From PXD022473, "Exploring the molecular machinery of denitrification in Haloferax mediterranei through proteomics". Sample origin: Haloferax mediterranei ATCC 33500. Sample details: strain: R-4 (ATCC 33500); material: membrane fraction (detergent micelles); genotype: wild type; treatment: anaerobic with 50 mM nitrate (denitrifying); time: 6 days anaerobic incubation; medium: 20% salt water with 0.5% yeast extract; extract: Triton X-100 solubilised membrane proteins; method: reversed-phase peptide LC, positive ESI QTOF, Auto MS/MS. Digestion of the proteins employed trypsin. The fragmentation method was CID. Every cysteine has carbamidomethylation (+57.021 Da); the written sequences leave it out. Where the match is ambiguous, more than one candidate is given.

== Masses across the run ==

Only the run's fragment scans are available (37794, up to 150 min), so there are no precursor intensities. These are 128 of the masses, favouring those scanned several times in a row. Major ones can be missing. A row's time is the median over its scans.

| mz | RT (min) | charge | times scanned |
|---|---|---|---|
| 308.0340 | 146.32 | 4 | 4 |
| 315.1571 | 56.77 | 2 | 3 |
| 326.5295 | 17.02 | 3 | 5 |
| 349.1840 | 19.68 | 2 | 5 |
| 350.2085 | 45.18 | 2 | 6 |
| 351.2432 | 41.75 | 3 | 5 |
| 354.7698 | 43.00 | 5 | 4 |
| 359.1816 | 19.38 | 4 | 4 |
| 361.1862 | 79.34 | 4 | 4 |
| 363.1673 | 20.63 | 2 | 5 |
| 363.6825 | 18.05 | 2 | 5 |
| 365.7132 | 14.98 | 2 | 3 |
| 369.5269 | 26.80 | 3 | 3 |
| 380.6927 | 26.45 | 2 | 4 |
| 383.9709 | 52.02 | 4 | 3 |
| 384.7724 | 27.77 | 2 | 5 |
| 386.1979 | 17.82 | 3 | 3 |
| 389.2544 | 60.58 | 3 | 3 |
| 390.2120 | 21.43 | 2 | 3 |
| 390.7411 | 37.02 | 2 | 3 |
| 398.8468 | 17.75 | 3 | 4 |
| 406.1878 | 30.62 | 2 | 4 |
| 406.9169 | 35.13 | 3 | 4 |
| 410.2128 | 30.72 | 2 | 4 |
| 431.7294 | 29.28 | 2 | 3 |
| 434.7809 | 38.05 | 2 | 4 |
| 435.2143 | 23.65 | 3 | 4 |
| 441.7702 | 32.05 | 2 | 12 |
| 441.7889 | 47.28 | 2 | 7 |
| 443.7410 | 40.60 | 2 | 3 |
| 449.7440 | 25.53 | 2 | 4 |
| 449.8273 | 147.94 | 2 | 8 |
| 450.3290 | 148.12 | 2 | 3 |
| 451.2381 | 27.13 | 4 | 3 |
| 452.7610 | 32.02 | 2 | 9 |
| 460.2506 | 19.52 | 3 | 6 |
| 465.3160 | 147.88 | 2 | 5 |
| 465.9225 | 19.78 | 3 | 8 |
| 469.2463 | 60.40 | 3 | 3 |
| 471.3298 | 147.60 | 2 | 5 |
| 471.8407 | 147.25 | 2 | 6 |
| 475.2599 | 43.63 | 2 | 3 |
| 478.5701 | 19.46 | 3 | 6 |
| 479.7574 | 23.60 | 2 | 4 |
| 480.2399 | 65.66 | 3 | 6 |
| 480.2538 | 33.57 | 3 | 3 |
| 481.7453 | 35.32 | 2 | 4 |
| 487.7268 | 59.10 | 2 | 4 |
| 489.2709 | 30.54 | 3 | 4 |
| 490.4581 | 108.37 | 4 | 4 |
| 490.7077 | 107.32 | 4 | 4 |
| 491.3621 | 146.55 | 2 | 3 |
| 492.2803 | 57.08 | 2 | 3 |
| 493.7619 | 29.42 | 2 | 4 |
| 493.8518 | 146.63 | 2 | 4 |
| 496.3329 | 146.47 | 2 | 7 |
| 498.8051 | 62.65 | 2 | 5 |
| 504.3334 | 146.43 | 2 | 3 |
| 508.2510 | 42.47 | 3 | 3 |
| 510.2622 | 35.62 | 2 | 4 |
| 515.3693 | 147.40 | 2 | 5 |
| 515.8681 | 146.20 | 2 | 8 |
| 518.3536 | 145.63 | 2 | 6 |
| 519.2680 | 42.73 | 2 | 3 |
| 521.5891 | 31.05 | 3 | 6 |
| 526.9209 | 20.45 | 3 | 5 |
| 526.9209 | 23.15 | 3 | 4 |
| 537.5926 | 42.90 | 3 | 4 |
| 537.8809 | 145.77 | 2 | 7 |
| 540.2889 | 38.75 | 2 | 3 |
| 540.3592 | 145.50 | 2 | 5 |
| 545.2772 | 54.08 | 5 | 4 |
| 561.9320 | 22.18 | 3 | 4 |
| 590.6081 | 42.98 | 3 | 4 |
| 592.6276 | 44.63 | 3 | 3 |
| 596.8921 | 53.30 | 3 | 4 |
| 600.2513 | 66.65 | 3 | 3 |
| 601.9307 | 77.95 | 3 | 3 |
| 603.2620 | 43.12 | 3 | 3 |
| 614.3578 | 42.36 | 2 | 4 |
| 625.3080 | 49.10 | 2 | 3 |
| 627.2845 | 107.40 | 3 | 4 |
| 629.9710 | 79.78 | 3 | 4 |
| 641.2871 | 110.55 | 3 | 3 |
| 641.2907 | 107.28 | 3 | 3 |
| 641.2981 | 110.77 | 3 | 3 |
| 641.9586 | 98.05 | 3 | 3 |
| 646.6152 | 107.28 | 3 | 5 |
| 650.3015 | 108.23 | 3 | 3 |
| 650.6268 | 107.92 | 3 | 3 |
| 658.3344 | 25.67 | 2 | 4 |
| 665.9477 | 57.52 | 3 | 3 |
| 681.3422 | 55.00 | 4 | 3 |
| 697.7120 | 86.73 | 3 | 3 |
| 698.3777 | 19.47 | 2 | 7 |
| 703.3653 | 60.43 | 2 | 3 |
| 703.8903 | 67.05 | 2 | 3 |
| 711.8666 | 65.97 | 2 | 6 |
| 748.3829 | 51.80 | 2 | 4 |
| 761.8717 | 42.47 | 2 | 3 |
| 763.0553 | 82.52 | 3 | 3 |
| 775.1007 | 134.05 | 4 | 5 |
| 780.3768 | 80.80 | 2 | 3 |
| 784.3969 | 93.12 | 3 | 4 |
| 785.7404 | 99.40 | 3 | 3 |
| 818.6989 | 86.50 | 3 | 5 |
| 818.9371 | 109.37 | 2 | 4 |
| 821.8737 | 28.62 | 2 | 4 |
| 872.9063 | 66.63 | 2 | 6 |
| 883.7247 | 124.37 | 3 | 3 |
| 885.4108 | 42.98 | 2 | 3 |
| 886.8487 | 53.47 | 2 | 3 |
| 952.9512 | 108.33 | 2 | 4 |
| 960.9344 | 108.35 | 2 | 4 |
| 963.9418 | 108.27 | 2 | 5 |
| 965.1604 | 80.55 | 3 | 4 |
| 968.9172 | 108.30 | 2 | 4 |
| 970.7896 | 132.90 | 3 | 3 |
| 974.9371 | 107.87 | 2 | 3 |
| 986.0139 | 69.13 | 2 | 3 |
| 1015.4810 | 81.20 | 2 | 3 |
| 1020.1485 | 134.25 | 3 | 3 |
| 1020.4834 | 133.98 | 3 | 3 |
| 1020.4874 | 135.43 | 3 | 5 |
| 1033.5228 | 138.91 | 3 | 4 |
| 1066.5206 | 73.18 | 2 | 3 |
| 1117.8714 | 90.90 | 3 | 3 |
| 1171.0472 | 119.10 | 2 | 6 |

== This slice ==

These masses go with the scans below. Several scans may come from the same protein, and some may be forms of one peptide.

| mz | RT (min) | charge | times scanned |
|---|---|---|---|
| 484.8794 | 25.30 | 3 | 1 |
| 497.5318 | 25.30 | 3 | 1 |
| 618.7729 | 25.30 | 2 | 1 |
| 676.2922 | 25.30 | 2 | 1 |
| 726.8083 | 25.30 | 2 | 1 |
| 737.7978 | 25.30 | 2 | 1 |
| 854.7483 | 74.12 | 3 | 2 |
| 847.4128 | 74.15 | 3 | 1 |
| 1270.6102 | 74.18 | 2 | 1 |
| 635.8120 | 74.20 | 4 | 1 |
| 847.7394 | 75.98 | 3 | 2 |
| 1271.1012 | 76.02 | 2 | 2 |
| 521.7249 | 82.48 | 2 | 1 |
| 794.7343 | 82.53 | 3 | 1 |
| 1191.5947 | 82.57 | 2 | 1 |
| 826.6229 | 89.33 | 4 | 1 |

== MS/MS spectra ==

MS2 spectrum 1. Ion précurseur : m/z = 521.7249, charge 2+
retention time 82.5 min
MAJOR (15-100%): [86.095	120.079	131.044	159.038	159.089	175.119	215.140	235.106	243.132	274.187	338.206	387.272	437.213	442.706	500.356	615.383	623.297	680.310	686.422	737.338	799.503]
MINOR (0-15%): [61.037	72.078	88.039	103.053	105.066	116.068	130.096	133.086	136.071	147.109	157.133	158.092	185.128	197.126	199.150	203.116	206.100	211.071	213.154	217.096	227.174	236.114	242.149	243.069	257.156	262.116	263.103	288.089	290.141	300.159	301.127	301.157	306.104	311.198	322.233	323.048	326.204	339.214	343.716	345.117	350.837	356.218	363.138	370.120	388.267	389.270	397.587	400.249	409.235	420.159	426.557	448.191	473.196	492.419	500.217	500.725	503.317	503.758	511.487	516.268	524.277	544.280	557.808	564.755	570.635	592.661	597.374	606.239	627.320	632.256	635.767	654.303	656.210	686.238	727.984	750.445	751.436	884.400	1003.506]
Peak identities: 175.119 y1 +R; 290.141 y2 +D; 437.213 y3 +F; 623.297 y4 +W; 680.310 y5 +G; 737.338 y6 +G; 884.400 y7 +F; 442.706 y7++; 159.038 b1 +[+43.0058]-D; 306.104 b2 +F; 420.159 b4 +GG; 606.239 b5 +W; 158.092 y1-NH3; 345.117 b3-H2O; 131.044 a1; 262.116 internal FGG; 301.127 internal GGW; 88.039 imm(D); 120.079 imm(F); 159.089 imm(W)
Candidate: [+43.0058]-DFGGWFDR (very likely)

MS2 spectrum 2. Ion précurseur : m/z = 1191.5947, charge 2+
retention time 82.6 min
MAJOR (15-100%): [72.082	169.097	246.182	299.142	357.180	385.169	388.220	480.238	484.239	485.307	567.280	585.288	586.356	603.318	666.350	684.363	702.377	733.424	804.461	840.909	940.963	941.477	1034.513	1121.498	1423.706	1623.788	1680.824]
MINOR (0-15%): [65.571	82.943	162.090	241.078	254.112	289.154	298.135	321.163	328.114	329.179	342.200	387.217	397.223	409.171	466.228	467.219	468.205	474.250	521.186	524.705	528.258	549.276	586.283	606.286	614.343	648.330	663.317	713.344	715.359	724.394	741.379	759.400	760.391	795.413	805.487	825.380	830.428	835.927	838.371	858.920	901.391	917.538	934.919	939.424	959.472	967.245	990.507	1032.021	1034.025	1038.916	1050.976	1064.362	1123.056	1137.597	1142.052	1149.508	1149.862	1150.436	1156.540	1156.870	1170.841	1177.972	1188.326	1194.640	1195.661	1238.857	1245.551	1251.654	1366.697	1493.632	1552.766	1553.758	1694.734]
Peak identities: 246.182 y2 +VK; 485.307 y5 +PAA; 586.356 y6 +T; 733.424 y7 +F; 804.461 y8 +A; 917.538 y9 +L; 1194.640 y12 +GGY; 1251.654 y13 +G; 1366.697 y14 +N[+0.9840]; 1423.706 y15 +G; 1552.766 y16 +E; 1623.788 y17 +A; 1680.824 y18 +G; 840.909 y18++; 940.963 y20++ +TV; 990.507 y21++ +V; 1034.025 y22++ +S; 702.377 b7; 759.400 b8 +G; 830.428 b9 +A; 959.472 b10 +E; 1245.551 b14; 298.135 b3-H2O; 385.169 b4-H2O; 484.239 b5-H2O; 585.288 b6-H2O; 684.363 b7-H2O; 741.379 b8-H2O; 169.097 internal PA; 329.179 internal TVGA; 72.082 imm(V); 1553.758 y16 13C
Candidate: DTVSVTVGAEGN[+0.9840]GGGYLAFTPAAVK (near certain)

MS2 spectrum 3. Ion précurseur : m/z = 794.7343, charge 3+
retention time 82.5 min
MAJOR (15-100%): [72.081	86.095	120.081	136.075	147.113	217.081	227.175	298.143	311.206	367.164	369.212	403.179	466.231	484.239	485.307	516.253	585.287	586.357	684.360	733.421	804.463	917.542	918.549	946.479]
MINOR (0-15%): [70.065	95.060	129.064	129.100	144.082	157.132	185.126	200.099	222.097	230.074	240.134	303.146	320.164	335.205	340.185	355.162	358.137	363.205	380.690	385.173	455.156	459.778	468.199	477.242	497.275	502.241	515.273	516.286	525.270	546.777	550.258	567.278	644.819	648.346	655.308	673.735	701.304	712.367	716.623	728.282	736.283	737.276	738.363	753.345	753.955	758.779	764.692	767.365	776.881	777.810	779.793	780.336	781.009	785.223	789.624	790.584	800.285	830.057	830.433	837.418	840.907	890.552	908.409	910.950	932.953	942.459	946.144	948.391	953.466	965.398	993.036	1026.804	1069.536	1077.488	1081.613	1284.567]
Same neutral mass as scan 2, in a different charge state and at about the same time. Recurring here: scan 2's b9, y5, y6, y7, y8, y9 and y18++.
Peak identities: 147.113 y1 +K; 485.307 y5; 586.357 y6 +T; 733.421 y7 +F; 804.463 y8 +A; 917.542 y9 +L; 712.367 y15++; 776.881 y16++ +E; 840.907 y18++ +GA; 217.081 b2 +DT; 403.179 b4 +VS; 502.241 b5 +V; 830.433 b9; 298.143 b3-H2O; 385.173 b4-H2O; 484.239 b5-H2O; 585.287 b6-H2O; 684.360 b7-H2O; 1284.567 b15-H2O; 129.064 internal GA; 230.074 internal GN[+0.9840]G; 240.134 internal PAA; 70.065 imm(P); 72.081 imm(V); 86.095 imm(L/I); 120.081 imm(F); 136.075 imm(Y)
Candidate: DTVSVTVGAEGN[+0.9840]GGGYLAFTPAAVK (very likely)

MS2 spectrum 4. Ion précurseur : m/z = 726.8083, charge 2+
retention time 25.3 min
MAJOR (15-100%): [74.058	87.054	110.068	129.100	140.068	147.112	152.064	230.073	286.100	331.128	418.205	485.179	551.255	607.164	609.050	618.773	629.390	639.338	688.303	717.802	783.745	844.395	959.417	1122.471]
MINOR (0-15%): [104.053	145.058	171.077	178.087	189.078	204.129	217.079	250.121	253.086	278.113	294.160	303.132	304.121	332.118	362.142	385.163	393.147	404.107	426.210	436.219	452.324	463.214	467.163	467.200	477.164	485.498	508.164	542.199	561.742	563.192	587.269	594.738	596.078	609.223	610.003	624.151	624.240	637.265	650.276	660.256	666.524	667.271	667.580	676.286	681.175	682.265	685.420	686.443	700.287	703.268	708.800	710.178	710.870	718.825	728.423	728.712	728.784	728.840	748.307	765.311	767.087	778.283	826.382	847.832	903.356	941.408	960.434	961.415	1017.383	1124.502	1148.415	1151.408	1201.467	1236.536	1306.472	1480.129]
Peak identities: 147.112 y1 +K; 204.129 y2 +G; 436.219 y4 +MT; 551.255 y5 +D; 688.303 y6 +H; 844.395 y8 +GV; 959.417 y9 +D; 1122.471 y10 +Y; 561.742 y10++; 1236.536 y11 +N; 618.773 y11++; 676.286 y12++ +D; 217.079 b2 +TD; 331.128 b3 +N; 609.223 b5 +YD; 765.311 b7 +GV; 1017.383 b9 +HD; 1148.415 b10 +M; 1306.472 b12 +TG; 129.100 y1-H2O; 418.205 y4-H2O; 826.382 y8-H2O; 941.408 y9-H2O; 667.271 y12-H2O++; 477.164 b4-NH3; 74.058 a1; 303.132 a3; 717.802 precursor-H2O++; 485.179 internal HDMT; 508.164 internal DNYD; 87.054 imm(N); 104.053 imm(M); 110.068 imm(H)
Candidate: TDNYDGVHDMTGK (near certain)

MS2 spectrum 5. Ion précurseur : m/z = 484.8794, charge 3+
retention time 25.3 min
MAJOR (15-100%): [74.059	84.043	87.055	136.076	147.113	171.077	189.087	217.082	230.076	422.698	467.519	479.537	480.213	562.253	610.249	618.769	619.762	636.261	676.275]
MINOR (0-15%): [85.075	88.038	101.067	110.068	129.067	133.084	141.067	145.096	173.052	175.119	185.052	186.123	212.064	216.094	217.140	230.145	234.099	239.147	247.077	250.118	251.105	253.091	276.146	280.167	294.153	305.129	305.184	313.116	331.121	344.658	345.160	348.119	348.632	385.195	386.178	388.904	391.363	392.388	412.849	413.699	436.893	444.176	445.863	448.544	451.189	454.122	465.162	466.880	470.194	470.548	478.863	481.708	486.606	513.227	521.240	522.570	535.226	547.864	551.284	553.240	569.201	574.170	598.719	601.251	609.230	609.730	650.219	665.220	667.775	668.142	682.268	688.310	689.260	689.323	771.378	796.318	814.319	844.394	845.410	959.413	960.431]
The same neutral mass as scan 4, in a different charge state and at about the same time. The peaks in common include scan 4's b2, b3, y1, y6, y8, y9, y11++ and y12++.
Peak identities: 147.113 y1 +K; 74.059 y1++; 305.184 y3 +TG; 688.310 y6 +HDM; 344.658 y6++; 844.394 y8 +GV; 422.698 y8++; 959.413 y9 +D; 480.213 y9++; 618.769 y11++ +NY; 412.849 y11+++; 676.275 y12++ +D; 451.189 y12+++; 217.082 b2 +TD; 331.121 b3 +N; 186.123 y2-H2O; 413.699 y8-H2O++; 553.240 y10-NH3++; 610.249 y11-NH3++; 667.775 y12-NH3++; 313.116 b3-H2O; 189.087 a2; 478.863 precursor-H2O+++; 230.076 internal DN; 253.091 internal HD; 294.153 internal GVH; 348.119 internal DMT; 87.055 imm(N); 88.038 imm(D); 110.068 imm(H); 136.076 imm(Y)
Candidate: TDNYDGVHDMTGK (very likely)

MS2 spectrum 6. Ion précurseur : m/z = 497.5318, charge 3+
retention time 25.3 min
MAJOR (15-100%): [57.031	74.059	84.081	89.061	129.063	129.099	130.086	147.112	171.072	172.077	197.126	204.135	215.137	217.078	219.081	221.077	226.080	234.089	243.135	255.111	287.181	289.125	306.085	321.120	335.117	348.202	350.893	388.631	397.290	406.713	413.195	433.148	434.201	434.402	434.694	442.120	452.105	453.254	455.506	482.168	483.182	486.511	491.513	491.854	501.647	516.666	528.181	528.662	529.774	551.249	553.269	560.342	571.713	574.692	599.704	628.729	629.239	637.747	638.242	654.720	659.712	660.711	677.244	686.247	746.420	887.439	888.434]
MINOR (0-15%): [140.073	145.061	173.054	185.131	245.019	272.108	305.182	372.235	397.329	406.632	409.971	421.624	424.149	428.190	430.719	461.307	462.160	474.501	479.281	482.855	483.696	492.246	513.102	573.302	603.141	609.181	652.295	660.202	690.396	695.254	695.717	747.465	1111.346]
Against scan 5, the neutral mass is about 37.96 Da heavier. Shared peaks include that scan's b2, y1, y1++ and y3. Shifted by that mass, divided by the ion's charge: that scan's y11++ to 637.747, y12++ to 695.254.
Peak identities: 147.112 y1 +K; 74.059 y1++; 204.135 y2 +G; 305.182 y3 +T; 551.249 y5 +DM; 637.747 y11++; 695.254 y12++ +D; 217.078 b2 +TD; 528.181 b9++; 130.086 y1-NH3; 571.713 y10-H2O++; 629.239 y11-NH3++; 686.247 y12-H2O++; 491.513 precursor-H2O+++; 491.854 precursor-NH3+++; 84.081 imm(K-NH3)
Candidate: TDNYDGVHDMTGK with a potassium ion in place of a proton (+37.956 Da); the site is not settled (very likely)

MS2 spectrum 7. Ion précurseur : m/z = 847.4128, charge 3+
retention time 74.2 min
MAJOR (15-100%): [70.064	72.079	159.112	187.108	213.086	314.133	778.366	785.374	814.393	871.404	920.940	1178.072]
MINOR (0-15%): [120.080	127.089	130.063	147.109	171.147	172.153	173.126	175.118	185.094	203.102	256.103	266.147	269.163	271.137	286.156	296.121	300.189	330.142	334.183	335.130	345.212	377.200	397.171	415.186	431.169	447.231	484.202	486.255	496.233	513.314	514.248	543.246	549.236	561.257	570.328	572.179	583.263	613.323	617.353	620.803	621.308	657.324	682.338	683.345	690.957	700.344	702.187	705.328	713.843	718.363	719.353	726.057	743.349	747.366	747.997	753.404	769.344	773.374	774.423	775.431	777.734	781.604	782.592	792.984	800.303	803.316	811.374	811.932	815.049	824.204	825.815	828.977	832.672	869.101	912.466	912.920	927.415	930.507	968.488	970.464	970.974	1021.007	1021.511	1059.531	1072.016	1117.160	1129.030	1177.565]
Peak identities: 175.118 y1 +R; 753.404 y6; 377.200 y6++; 968.488 y9 +GGT; 620.803 y12++ +TGN; 713.843 y13++ +W; 778.366 y14++ +E; 871.404 y15++ +W; 920.940 y16++ +V; 970.464 y17++ +V; 1021.007 y18++ +T; 1129.030 y20++ +DT; 1177.565 y21++ +P; 785.374 y21+++; 187.108 b2 +VS; 700.344 b7; 286.156 y2-H2O; 447.231 y8-H2O++; 705.328 y13-NH3++; 266.147 b3-H2O; 583.263 b6-H2O; 682.338 b7-H2O; 159.112 a2; 296.121 internal PDT-H2O; 300.189 internal TVV; 314.133 internal PDT; 330.142 internal TGNG; 514.248 internal PDTTV; 70.064 imm(P); 72.079 imm(V); 970.974 y17++ 13C; 1021.511 y18++ 13C; 1178.072 y21++ 13C
Candidate: VSPDTTVVWEWTGNGGTHNVVER (near certain)

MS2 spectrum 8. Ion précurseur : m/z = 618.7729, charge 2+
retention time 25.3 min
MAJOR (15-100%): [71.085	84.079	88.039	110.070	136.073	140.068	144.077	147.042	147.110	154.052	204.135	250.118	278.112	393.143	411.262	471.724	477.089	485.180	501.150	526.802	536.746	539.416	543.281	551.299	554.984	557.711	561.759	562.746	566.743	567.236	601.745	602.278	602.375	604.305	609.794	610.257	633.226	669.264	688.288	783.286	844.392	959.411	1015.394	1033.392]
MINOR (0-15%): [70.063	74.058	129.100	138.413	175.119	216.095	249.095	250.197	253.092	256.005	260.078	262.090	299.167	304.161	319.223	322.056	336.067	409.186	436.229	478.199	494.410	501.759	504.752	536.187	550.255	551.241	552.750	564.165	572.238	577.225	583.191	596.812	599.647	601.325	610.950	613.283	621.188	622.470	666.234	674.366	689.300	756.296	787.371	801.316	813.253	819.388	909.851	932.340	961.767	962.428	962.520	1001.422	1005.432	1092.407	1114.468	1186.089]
Against scan 4, the neutral mass is about 216.07 Da lighter. The peaks in common include scan 4's y1, y2, y4, y8 and y9. Moved by the same mass: that scan's b5 to 393.143 (b3 here), b9 to 801.316 (b7 here), b10 to 932.340 (b8 here).
Peak identities: 147.110 y1 +K; 204.135 y2 +G; 436.229 y4 +MT; 551.241 y5 +D; 787.371 y7 +VH; 844.392 y8 +G; 959.411 y9 +D; 561.759 y10++ +Y; 278.112 b2 +NY; 393.143 b3 +D; 801.316 b7; 932.340 b8 +M; 1033.392 b9 +T; 129.100 y1-H2O; 552.750 y10-H2O++; 669.264 b6-NH3; 783.286 b7-H2O; 1015.394 b9-H2O; 250.118 a2; 610.257 precursor-NH3++; 485.180 internal HDMT; 74.058 imm(T); 84.079 imm(K-NH3); 88.039 imm(D); 110.070 imm(H); 136.073 imm(Y)
Candidate: NYDGVHDMTGK (near certain)

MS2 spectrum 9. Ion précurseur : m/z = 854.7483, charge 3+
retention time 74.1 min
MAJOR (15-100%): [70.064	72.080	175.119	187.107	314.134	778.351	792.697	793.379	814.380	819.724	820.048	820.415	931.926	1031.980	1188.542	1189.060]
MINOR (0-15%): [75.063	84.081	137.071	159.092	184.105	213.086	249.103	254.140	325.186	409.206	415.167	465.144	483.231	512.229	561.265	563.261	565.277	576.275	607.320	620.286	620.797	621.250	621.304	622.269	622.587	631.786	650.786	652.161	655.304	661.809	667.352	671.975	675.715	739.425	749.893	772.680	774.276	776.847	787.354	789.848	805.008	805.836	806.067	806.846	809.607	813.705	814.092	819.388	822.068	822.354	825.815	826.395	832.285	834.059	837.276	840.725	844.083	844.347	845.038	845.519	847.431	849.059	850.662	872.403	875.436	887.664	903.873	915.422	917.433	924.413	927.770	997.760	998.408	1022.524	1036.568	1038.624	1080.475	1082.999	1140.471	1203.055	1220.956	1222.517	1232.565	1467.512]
Peak identities: 175.119 y1 +R; 620.797 y12++; 931.926 y16++; 1031.980 y18++ +TV; 1188.542 y21++ +PDT; 792.697 y21+++; 187.107 b2 +VS; 1080.475 b20++; 561.265 y11-H2O++; 849.059 precursor-NH3+++; 70.064 imm(P); 72.080 imm(V); 159.092 imm(W); 621.304 y12++ 13C
Candidate: VSPDTTVVWEWTGNGGTHNVVER, carrying a sodium ion in place of a proton (+21.982 Da) at an undetermined site (toss-up)

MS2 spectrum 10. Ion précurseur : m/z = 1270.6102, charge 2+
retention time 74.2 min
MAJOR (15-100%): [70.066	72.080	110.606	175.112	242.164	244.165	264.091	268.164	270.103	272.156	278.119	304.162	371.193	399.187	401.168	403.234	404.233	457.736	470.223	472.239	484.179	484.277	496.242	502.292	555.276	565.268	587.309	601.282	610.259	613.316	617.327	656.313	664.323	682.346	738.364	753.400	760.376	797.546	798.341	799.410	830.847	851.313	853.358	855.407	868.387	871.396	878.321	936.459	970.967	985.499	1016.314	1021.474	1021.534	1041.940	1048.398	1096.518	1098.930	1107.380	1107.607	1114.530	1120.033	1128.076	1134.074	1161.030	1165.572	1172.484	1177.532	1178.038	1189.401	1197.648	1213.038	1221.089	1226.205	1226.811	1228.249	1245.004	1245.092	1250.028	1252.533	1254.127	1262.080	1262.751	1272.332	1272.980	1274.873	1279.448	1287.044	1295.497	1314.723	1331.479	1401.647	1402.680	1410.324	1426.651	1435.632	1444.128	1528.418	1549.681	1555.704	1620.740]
Peak identities: 304.162 y2 +ER; 403.234 y3 +V; 502.292 y4 +V; 753.400 y6 +HN; 1555.704 y14; 871.396 y15++ +W; 1221.089 y22++; 399.187 b4; 601.282 b6 +TT; 799.410 b8 +VV; 985.499 b9 +W; 1114.530 b10 +E; 1401.647 b12 +WT; 1120.033 y20-H2O++; 682.346 b7-H2O; 1096.518 b10-H2O; 371.193 a4; 1262.080 precursor-NH3++; 401.168 internal SPDT; 613.316 internal PDTTVV; 70.066 imm(P); 72.080 imm(V)
Candidate: VSPDTTVVWEWTGNGGTHNVVER (near certain)

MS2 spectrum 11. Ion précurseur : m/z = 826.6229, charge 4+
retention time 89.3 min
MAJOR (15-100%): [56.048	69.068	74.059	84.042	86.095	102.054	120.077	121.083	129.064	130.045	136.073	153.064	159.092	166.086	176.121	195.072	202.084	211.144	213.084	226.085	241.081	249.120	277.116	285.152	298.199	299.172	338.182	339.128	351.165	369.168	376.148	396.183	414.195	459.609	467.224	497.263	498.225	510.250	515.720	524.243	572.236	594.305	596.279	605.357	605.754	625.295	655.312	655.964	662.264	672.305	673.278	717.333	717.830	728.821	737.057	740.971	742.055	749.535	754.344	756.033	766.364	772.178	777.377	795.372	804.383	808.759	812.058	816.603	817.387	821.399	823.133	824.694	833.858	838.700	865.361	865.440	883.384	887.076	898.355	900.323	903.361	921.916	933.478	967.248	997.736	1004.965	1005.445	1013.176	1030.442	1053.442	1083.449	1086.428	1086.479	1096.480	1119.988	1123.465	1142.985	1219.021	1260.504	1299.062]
Peak identities: 338.182 y2 +YR; 467.224 y3 +E; 524.243 y4 +G; 625.295 y5 +T; 754.344 y6 +E; 883.384 y7 +E; 1030.442 y8 +F; 515.720 y8++; 414.195 b4; 1086.479 b19++; 865.361 y7-H2O; 1083.449 y18-NH3++; 226.085 b2-H2O; 396.183 b4-H2O; 672.305 b6-H2O; 673.278 b6-NH3; 102.054 a1; 74.059 imm(T); 86.095 imm(L/I); 136.073 imm(Y)
Candidate: ENGLFESEITSTEGHTFEYTFEETGEYR at M+1 (very likely)

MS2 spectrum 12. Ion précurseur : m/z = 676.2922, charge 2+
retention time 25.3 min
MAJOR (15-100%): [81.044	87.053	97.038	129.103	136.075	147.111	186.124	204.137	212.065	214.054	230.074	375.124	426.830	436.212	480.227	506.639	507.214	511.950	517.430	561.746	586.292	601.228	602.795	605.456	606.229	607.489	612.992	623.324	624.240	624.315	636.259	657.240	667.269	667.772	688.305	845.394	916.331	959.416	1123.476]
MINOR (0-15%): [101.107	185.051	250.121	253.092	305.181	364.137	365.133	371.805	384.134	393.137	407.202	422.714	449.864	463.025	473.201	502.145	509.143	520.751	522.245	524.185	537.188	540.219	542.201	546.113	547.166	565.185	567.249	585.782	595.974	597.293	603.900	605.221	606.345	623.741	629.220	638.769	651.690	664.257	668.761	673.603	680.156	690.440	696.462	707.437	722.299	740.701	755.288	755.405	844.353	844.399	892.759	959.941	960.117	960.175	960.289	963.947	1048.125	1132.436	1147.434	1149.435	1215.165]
Against scan 4, this peptide measures about 101.03 Da lighter. The peaks in common include scan 4's y1, y4, y6, y8, y9 and y10++. Shifted by that mass: that scan's b9 to 916.331 (b8 here).
Peak identities: 147.111 y1 +K; 204.137 y2 +G; 305.181 y3 +T; 436.212 y4 +M; 688.305 y6 +HD; 844.399 y8 +GV; 959.416 y9 +D; 561.746 y10++ +Y; 230.074 b2 +DN; 393.137 b3 +Y; 565.185 b5 +DG; 664.257 b6 +V; 916.331 b8 +HD; 524.185 b9++ +M; 129.103 y1-H2O; 186.124 y2-H2O; 212.065 b2-H2O; 375.124 b3-H2O; 547.166 b5-H2O; 537.188 a5; 636.259 a6; 667.269 precursor-H2O++; 667.772 precursor-NH3++; 384.134 internal HDM; 87.053 imm(N); 101.107 imm(K); 136.075 imm(Y)
Candidate: DNYDGVHDMTGK (very likely)

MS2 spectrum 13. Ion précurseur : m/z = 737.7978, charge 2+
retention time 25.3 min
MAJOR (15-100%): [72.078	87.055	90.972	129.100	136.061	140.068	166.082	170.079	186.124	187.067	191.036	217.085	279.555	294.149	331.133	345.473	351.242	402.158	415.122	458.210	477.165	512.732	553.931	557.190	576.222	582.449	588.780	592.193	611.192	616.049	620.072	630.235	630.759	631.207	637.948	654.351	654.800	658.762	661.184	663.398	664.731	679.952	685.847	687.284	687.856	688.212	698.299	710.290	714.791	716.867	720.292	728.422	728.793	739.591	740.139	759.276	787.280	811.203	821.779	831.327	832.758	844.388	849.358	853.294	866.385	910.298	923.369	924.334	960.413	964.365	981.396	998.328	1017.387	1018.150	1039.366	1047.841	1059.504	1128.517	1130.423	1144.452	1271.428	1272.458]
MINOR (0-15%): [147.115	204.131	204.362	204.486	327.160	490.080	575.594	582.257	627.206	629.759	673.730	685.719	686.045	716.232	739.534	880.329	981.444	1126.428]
Compared with scan 5, the neutral mass is about 21.96 Da heavier. Recurring here: that scan's b2, y1 and y8. Moved by the same mass, divided by the ion's charge: that scan's y9 to 981.396, y11++ to 629.759.
Peak identities: 147.115 y1 +K; 204.131 y2 +G; 844.388 y8; 981.396 y9 +D[+21.9819]; 1144.452 y10 +Y; 629.759 y11++ +N; 687.284 y12++ +D; 217.085 b2 +TD; 631.207 b5 +NYD[+21.9819]; 688.212 b6 +G; 787.280 b7 +V; 924.334 b8 +H; 1039.366 b9 +D; 1271.428 b11 +MT; 664.731 b12++ +G; 129.100 y1-H2O; 964.365 y9-NH3; 1126.428 y10-H2O; 477.165 b4-NH3; 728.793 precursor-H2O++; 415.122 internal NYD[+21.9819]; 72.078 imm(V); 87.055 imm(N)
Candidate: TDNYDGVHDMTGK, carrying a sodium ion in place of a proton (+21.982 Da) at an undetermined site (very likely)

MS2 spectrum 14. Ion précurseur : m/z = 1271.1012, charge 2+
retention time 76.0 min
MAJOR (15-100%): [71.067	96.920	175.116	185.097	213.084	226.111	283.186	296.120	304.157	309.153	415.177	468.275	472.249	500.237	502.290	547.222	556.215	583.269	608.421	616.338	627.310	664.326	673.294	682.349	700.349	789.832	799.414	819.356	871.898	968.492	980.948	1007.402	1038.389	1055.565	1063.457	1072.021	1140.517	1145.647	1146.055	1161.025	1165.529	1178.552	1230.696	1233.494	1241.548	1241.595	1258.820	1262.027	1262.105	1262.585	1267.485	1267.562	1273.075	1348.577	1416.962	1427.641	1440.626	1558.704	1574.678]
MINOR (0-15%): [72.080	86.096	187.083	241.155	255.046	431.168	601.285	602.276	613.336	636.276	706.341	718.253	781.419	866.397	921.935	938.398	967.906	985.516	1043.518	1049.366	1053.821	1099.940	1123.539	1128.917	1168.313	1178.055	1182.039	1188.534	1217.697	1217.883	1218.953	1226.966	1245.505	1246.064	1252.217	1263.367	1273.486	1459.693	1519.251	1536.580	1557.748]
Compared with scan 7, the neutral mass is about 0.97 Da heavier. The peaks in common include scan 7's b7, y1 and y9. Moved by the same mass, divided by the ion's charge: scan 7's y15++ to 871.898, y21++ to 1178.055.
Peak identities: 175.116 y1 +R; 304.157 y2 +E; 502.290 y4 +VV; 616.338 y5 +N; 968.492 y9; 1140.517 y11 +GN[+0.9840]; 1241.595 y12 +T; 1427.641 y13 +W; 871.898 y15++ +WE; 1072.021 y19++; 1178.055 y21++ +PD; 500.237 b5; 601.285 b6 +T; 700.349 b7 +V; 799.414 b8 +V; 985.516 b9 +W; 583.269 b6-H2O; 682.349 b7-H2O; 781.419 b8-H2O; 1262.105 precursor-H2O++; 1262.585 precursor-NH3++; 72.080 imm(V); 1178.552 y21++ 13C
Candidate: VSPDTTVVWEWTGN[+0.9840]GGTHNVVER (near certain)

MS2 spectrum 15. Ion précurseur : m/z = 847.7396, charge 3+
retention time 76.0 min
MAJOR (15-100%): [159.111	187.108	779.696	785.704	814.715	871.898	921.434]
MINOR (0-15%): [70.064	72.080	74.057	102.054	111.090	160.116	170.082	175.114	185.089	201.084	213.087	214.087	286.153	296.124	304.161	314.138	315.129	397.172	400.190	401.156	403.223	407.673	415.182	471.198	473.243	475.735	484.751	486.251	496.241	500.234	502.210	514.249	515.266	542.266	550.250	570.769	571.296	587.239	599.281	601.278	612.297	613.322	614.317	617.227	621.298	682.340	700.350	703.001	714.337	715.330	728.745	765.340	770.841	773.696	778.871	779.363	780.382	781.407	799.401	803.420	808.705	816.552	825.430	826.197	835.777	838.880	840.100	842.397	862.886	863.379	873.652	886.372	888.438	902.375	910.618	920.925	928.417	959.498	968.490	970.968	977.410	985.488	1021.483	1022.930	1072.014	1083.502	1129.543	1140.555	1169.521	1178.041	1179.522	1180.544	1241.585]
The same neutral mass as scan 14, in a different charge state and at about the same time. Shared peaks include scan 14's b6, b7, y2, y9, y12, y15++, y19++ and y21++.
Peak identities: 304.161 y2 +ER; 403.223 y3 +V; 968.490 y9; 484.751 y9++; 1083.502 y10 +N[+0.9840]; 542.266 y10++; 1140.555 y11 +G; 570.769 y11++; 1241.585 y12 +T; 621.298 y12++; 714.337 y13++ +W; 778.871 y14++ +E; 871.898 y15++ +W; 921.434 y16++ +V; 970.968 y17++ +V; 1021.483 y18++ +T; 1072.014 y19++ +T; 1129.543 y20++ +D; 1178.041 y21++ +P; 785.704 y21+++; 814.715 y22+++ +S; 187.108 b2 +VS; 500.234 b5 +PDT; 601.278 b6 +T; 700.350 b7 +V; 985.488 b9 +VW; 286.153 y2-H2O; 475.735 y9-H2O++; 612.297 y12-H2O++; 862.886 y15-H2O++; 863.379 y15-NH3++; 1169.521 y21-NH3++; 682.340 b7-H2O; 781.407 b8-H2O; 159.111 a2; 415.182 internal PDTT; 502.210 internal WEW; 514.249 internal PDTTV; 613.322 internal PDTTVV; 70.064 imm(P); 72.080 imm(V); 102.054 imm(E); 160.116 a2 13C
Candidate: VSPDTTVVWEWTGN[+0.9840]GGTHNVVER (near certain)

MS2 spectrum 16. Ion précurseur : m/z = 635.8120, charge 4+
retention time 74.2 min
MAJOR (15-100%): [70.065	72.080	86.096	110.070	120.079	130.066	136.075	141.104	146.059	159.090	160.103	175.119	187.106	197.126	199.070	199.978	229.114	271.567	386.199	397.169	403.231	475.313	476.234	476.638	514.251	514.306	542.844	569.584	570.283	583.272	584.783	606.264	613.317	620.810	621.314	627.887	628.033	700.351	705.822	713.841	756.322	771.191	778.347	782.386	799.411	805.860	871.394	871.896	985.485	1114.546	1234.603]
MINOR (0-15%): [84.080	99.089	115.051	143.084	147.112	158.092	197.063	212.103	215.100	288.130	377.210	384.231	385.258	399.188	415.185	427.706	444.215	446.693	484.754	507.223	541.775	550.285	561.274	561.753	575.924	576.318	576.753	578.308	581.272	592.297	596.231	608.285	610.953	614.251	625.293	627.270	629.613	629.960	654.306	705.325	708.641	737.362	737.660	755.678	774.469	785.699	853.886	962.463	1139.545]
The same neutral mass as scan 7, in a different charge state and at about the same time. The peaks in common include that scan's b2, b7, y1, y6++, y12++, y13++ and y15++.
Peak identities: 175.119 y1 +R; 403.231 y3 +VE; 377.210 y6++ +HNV; 484.754 y9++ +GGT; 541.775 y10++ +N; 1139.545 y11 +G; 570.283 y11++; 620.810 y12++ +T; 713.841 y13++ +W; 476.234 y13+++; 871.394 y15++ +WE; 581.272 y15+++; 187.106 b2 +VS; 399.188 b4 +PD; 700.351 b7 +TTV; 799.411 b8 +V; 985.485 b9 +W; 1114.546 b10 +E; 158.092 y1-NH3; 386.199 y3-NH3; 561.274 y11-H2O++; 705.325 y13-NH3++; 583.272 b6-H2O; 415.185 internal PDTT; 514.251 internal PDTTV; 613.317 internal PDTTVV; 70.065 imm(P); 72.080 imm(V); 110.070 imm(H); 159.090 imm(W); 621.314 y12++ 13C; 705.822 y13-NH3++ 13C; 871.896 y15++ 13C
Candidate: VSPDTTVVWEWTGNGGTHNVVER (near certain)

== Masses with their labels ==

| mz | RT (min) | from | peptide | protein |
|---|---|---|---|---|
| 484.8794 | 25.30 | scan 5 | TDNYDGVHDMTGK | hcp5 |
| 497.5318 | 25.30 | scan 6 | TDNYDGVHDMTGK and a potassium ion in place of a proton (+37.956 Da), position not fixed by the fragments | hcp5 |
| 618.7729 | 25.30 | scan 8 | NYDGVHDMTGK | hcp5 |
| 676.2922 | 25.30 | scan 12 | DNYDGVHDMTGK | hcp5 |
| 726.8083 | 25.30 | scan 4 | TDNYDGVHDMTGK | hcp5 |
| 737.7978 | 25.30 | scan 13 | TDNYDGVHDMTGK with a sodium ion in place of a proton (+21.982 Da) (unlocalised) | hcp5 |
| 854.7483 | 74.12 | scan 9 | VSPDTTVVWEWTGNGGTHNVVER + a sodium ion in place of a proton (+21.982 Da) (site open) (only a guess) | hcp5, if the peptide is right |
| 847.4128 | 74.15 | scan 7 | VSPDTTVVWEWTGNGGTHNVVER | hcp5 |
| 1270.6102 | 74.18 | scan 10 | VSPDTTVVWEWTGNGGTHNVVER | hcp5 |
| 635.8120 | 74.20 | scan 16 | VSPDTTVVWEWTGNGGTHNVVER | hcp5 |
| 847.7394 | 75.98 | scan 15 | VSPDTTVVWEWTGN[+0.9840]GGTHNVVER | hcp5 |
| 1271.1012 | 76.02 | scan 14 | VSPDTTVVWEWTGN[+0.9840]GGTHNVVER | hcp5 |
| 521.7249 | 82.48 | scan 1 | [+43.0058]-DFGGWFDR | hcp5 |
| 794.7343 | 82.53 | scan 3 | DTVSVTVGAEGN[+0.9840]GGGYLAFTPAAVK | hcp5 |
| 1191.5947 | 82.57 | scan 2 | DTVSVTVGAEGN[+0.9840]GGGYLAFTPAAVK | hcp5 |
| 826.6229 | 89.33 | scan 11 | ENGLFESEITSTEGHTFEYTFEETGEYR at M+1 | hcp5 |

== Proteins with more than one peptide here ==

- Scans 1, 2, 3, 4, 5, 6, 7, 8, 10, 11, 12, 13, 14, 15 and 16: 7 peptides of Halocyanin (hcp5, I3R3N3). These scans cover residues 52-148 of its 166 residues. Scan 9 may belong here too.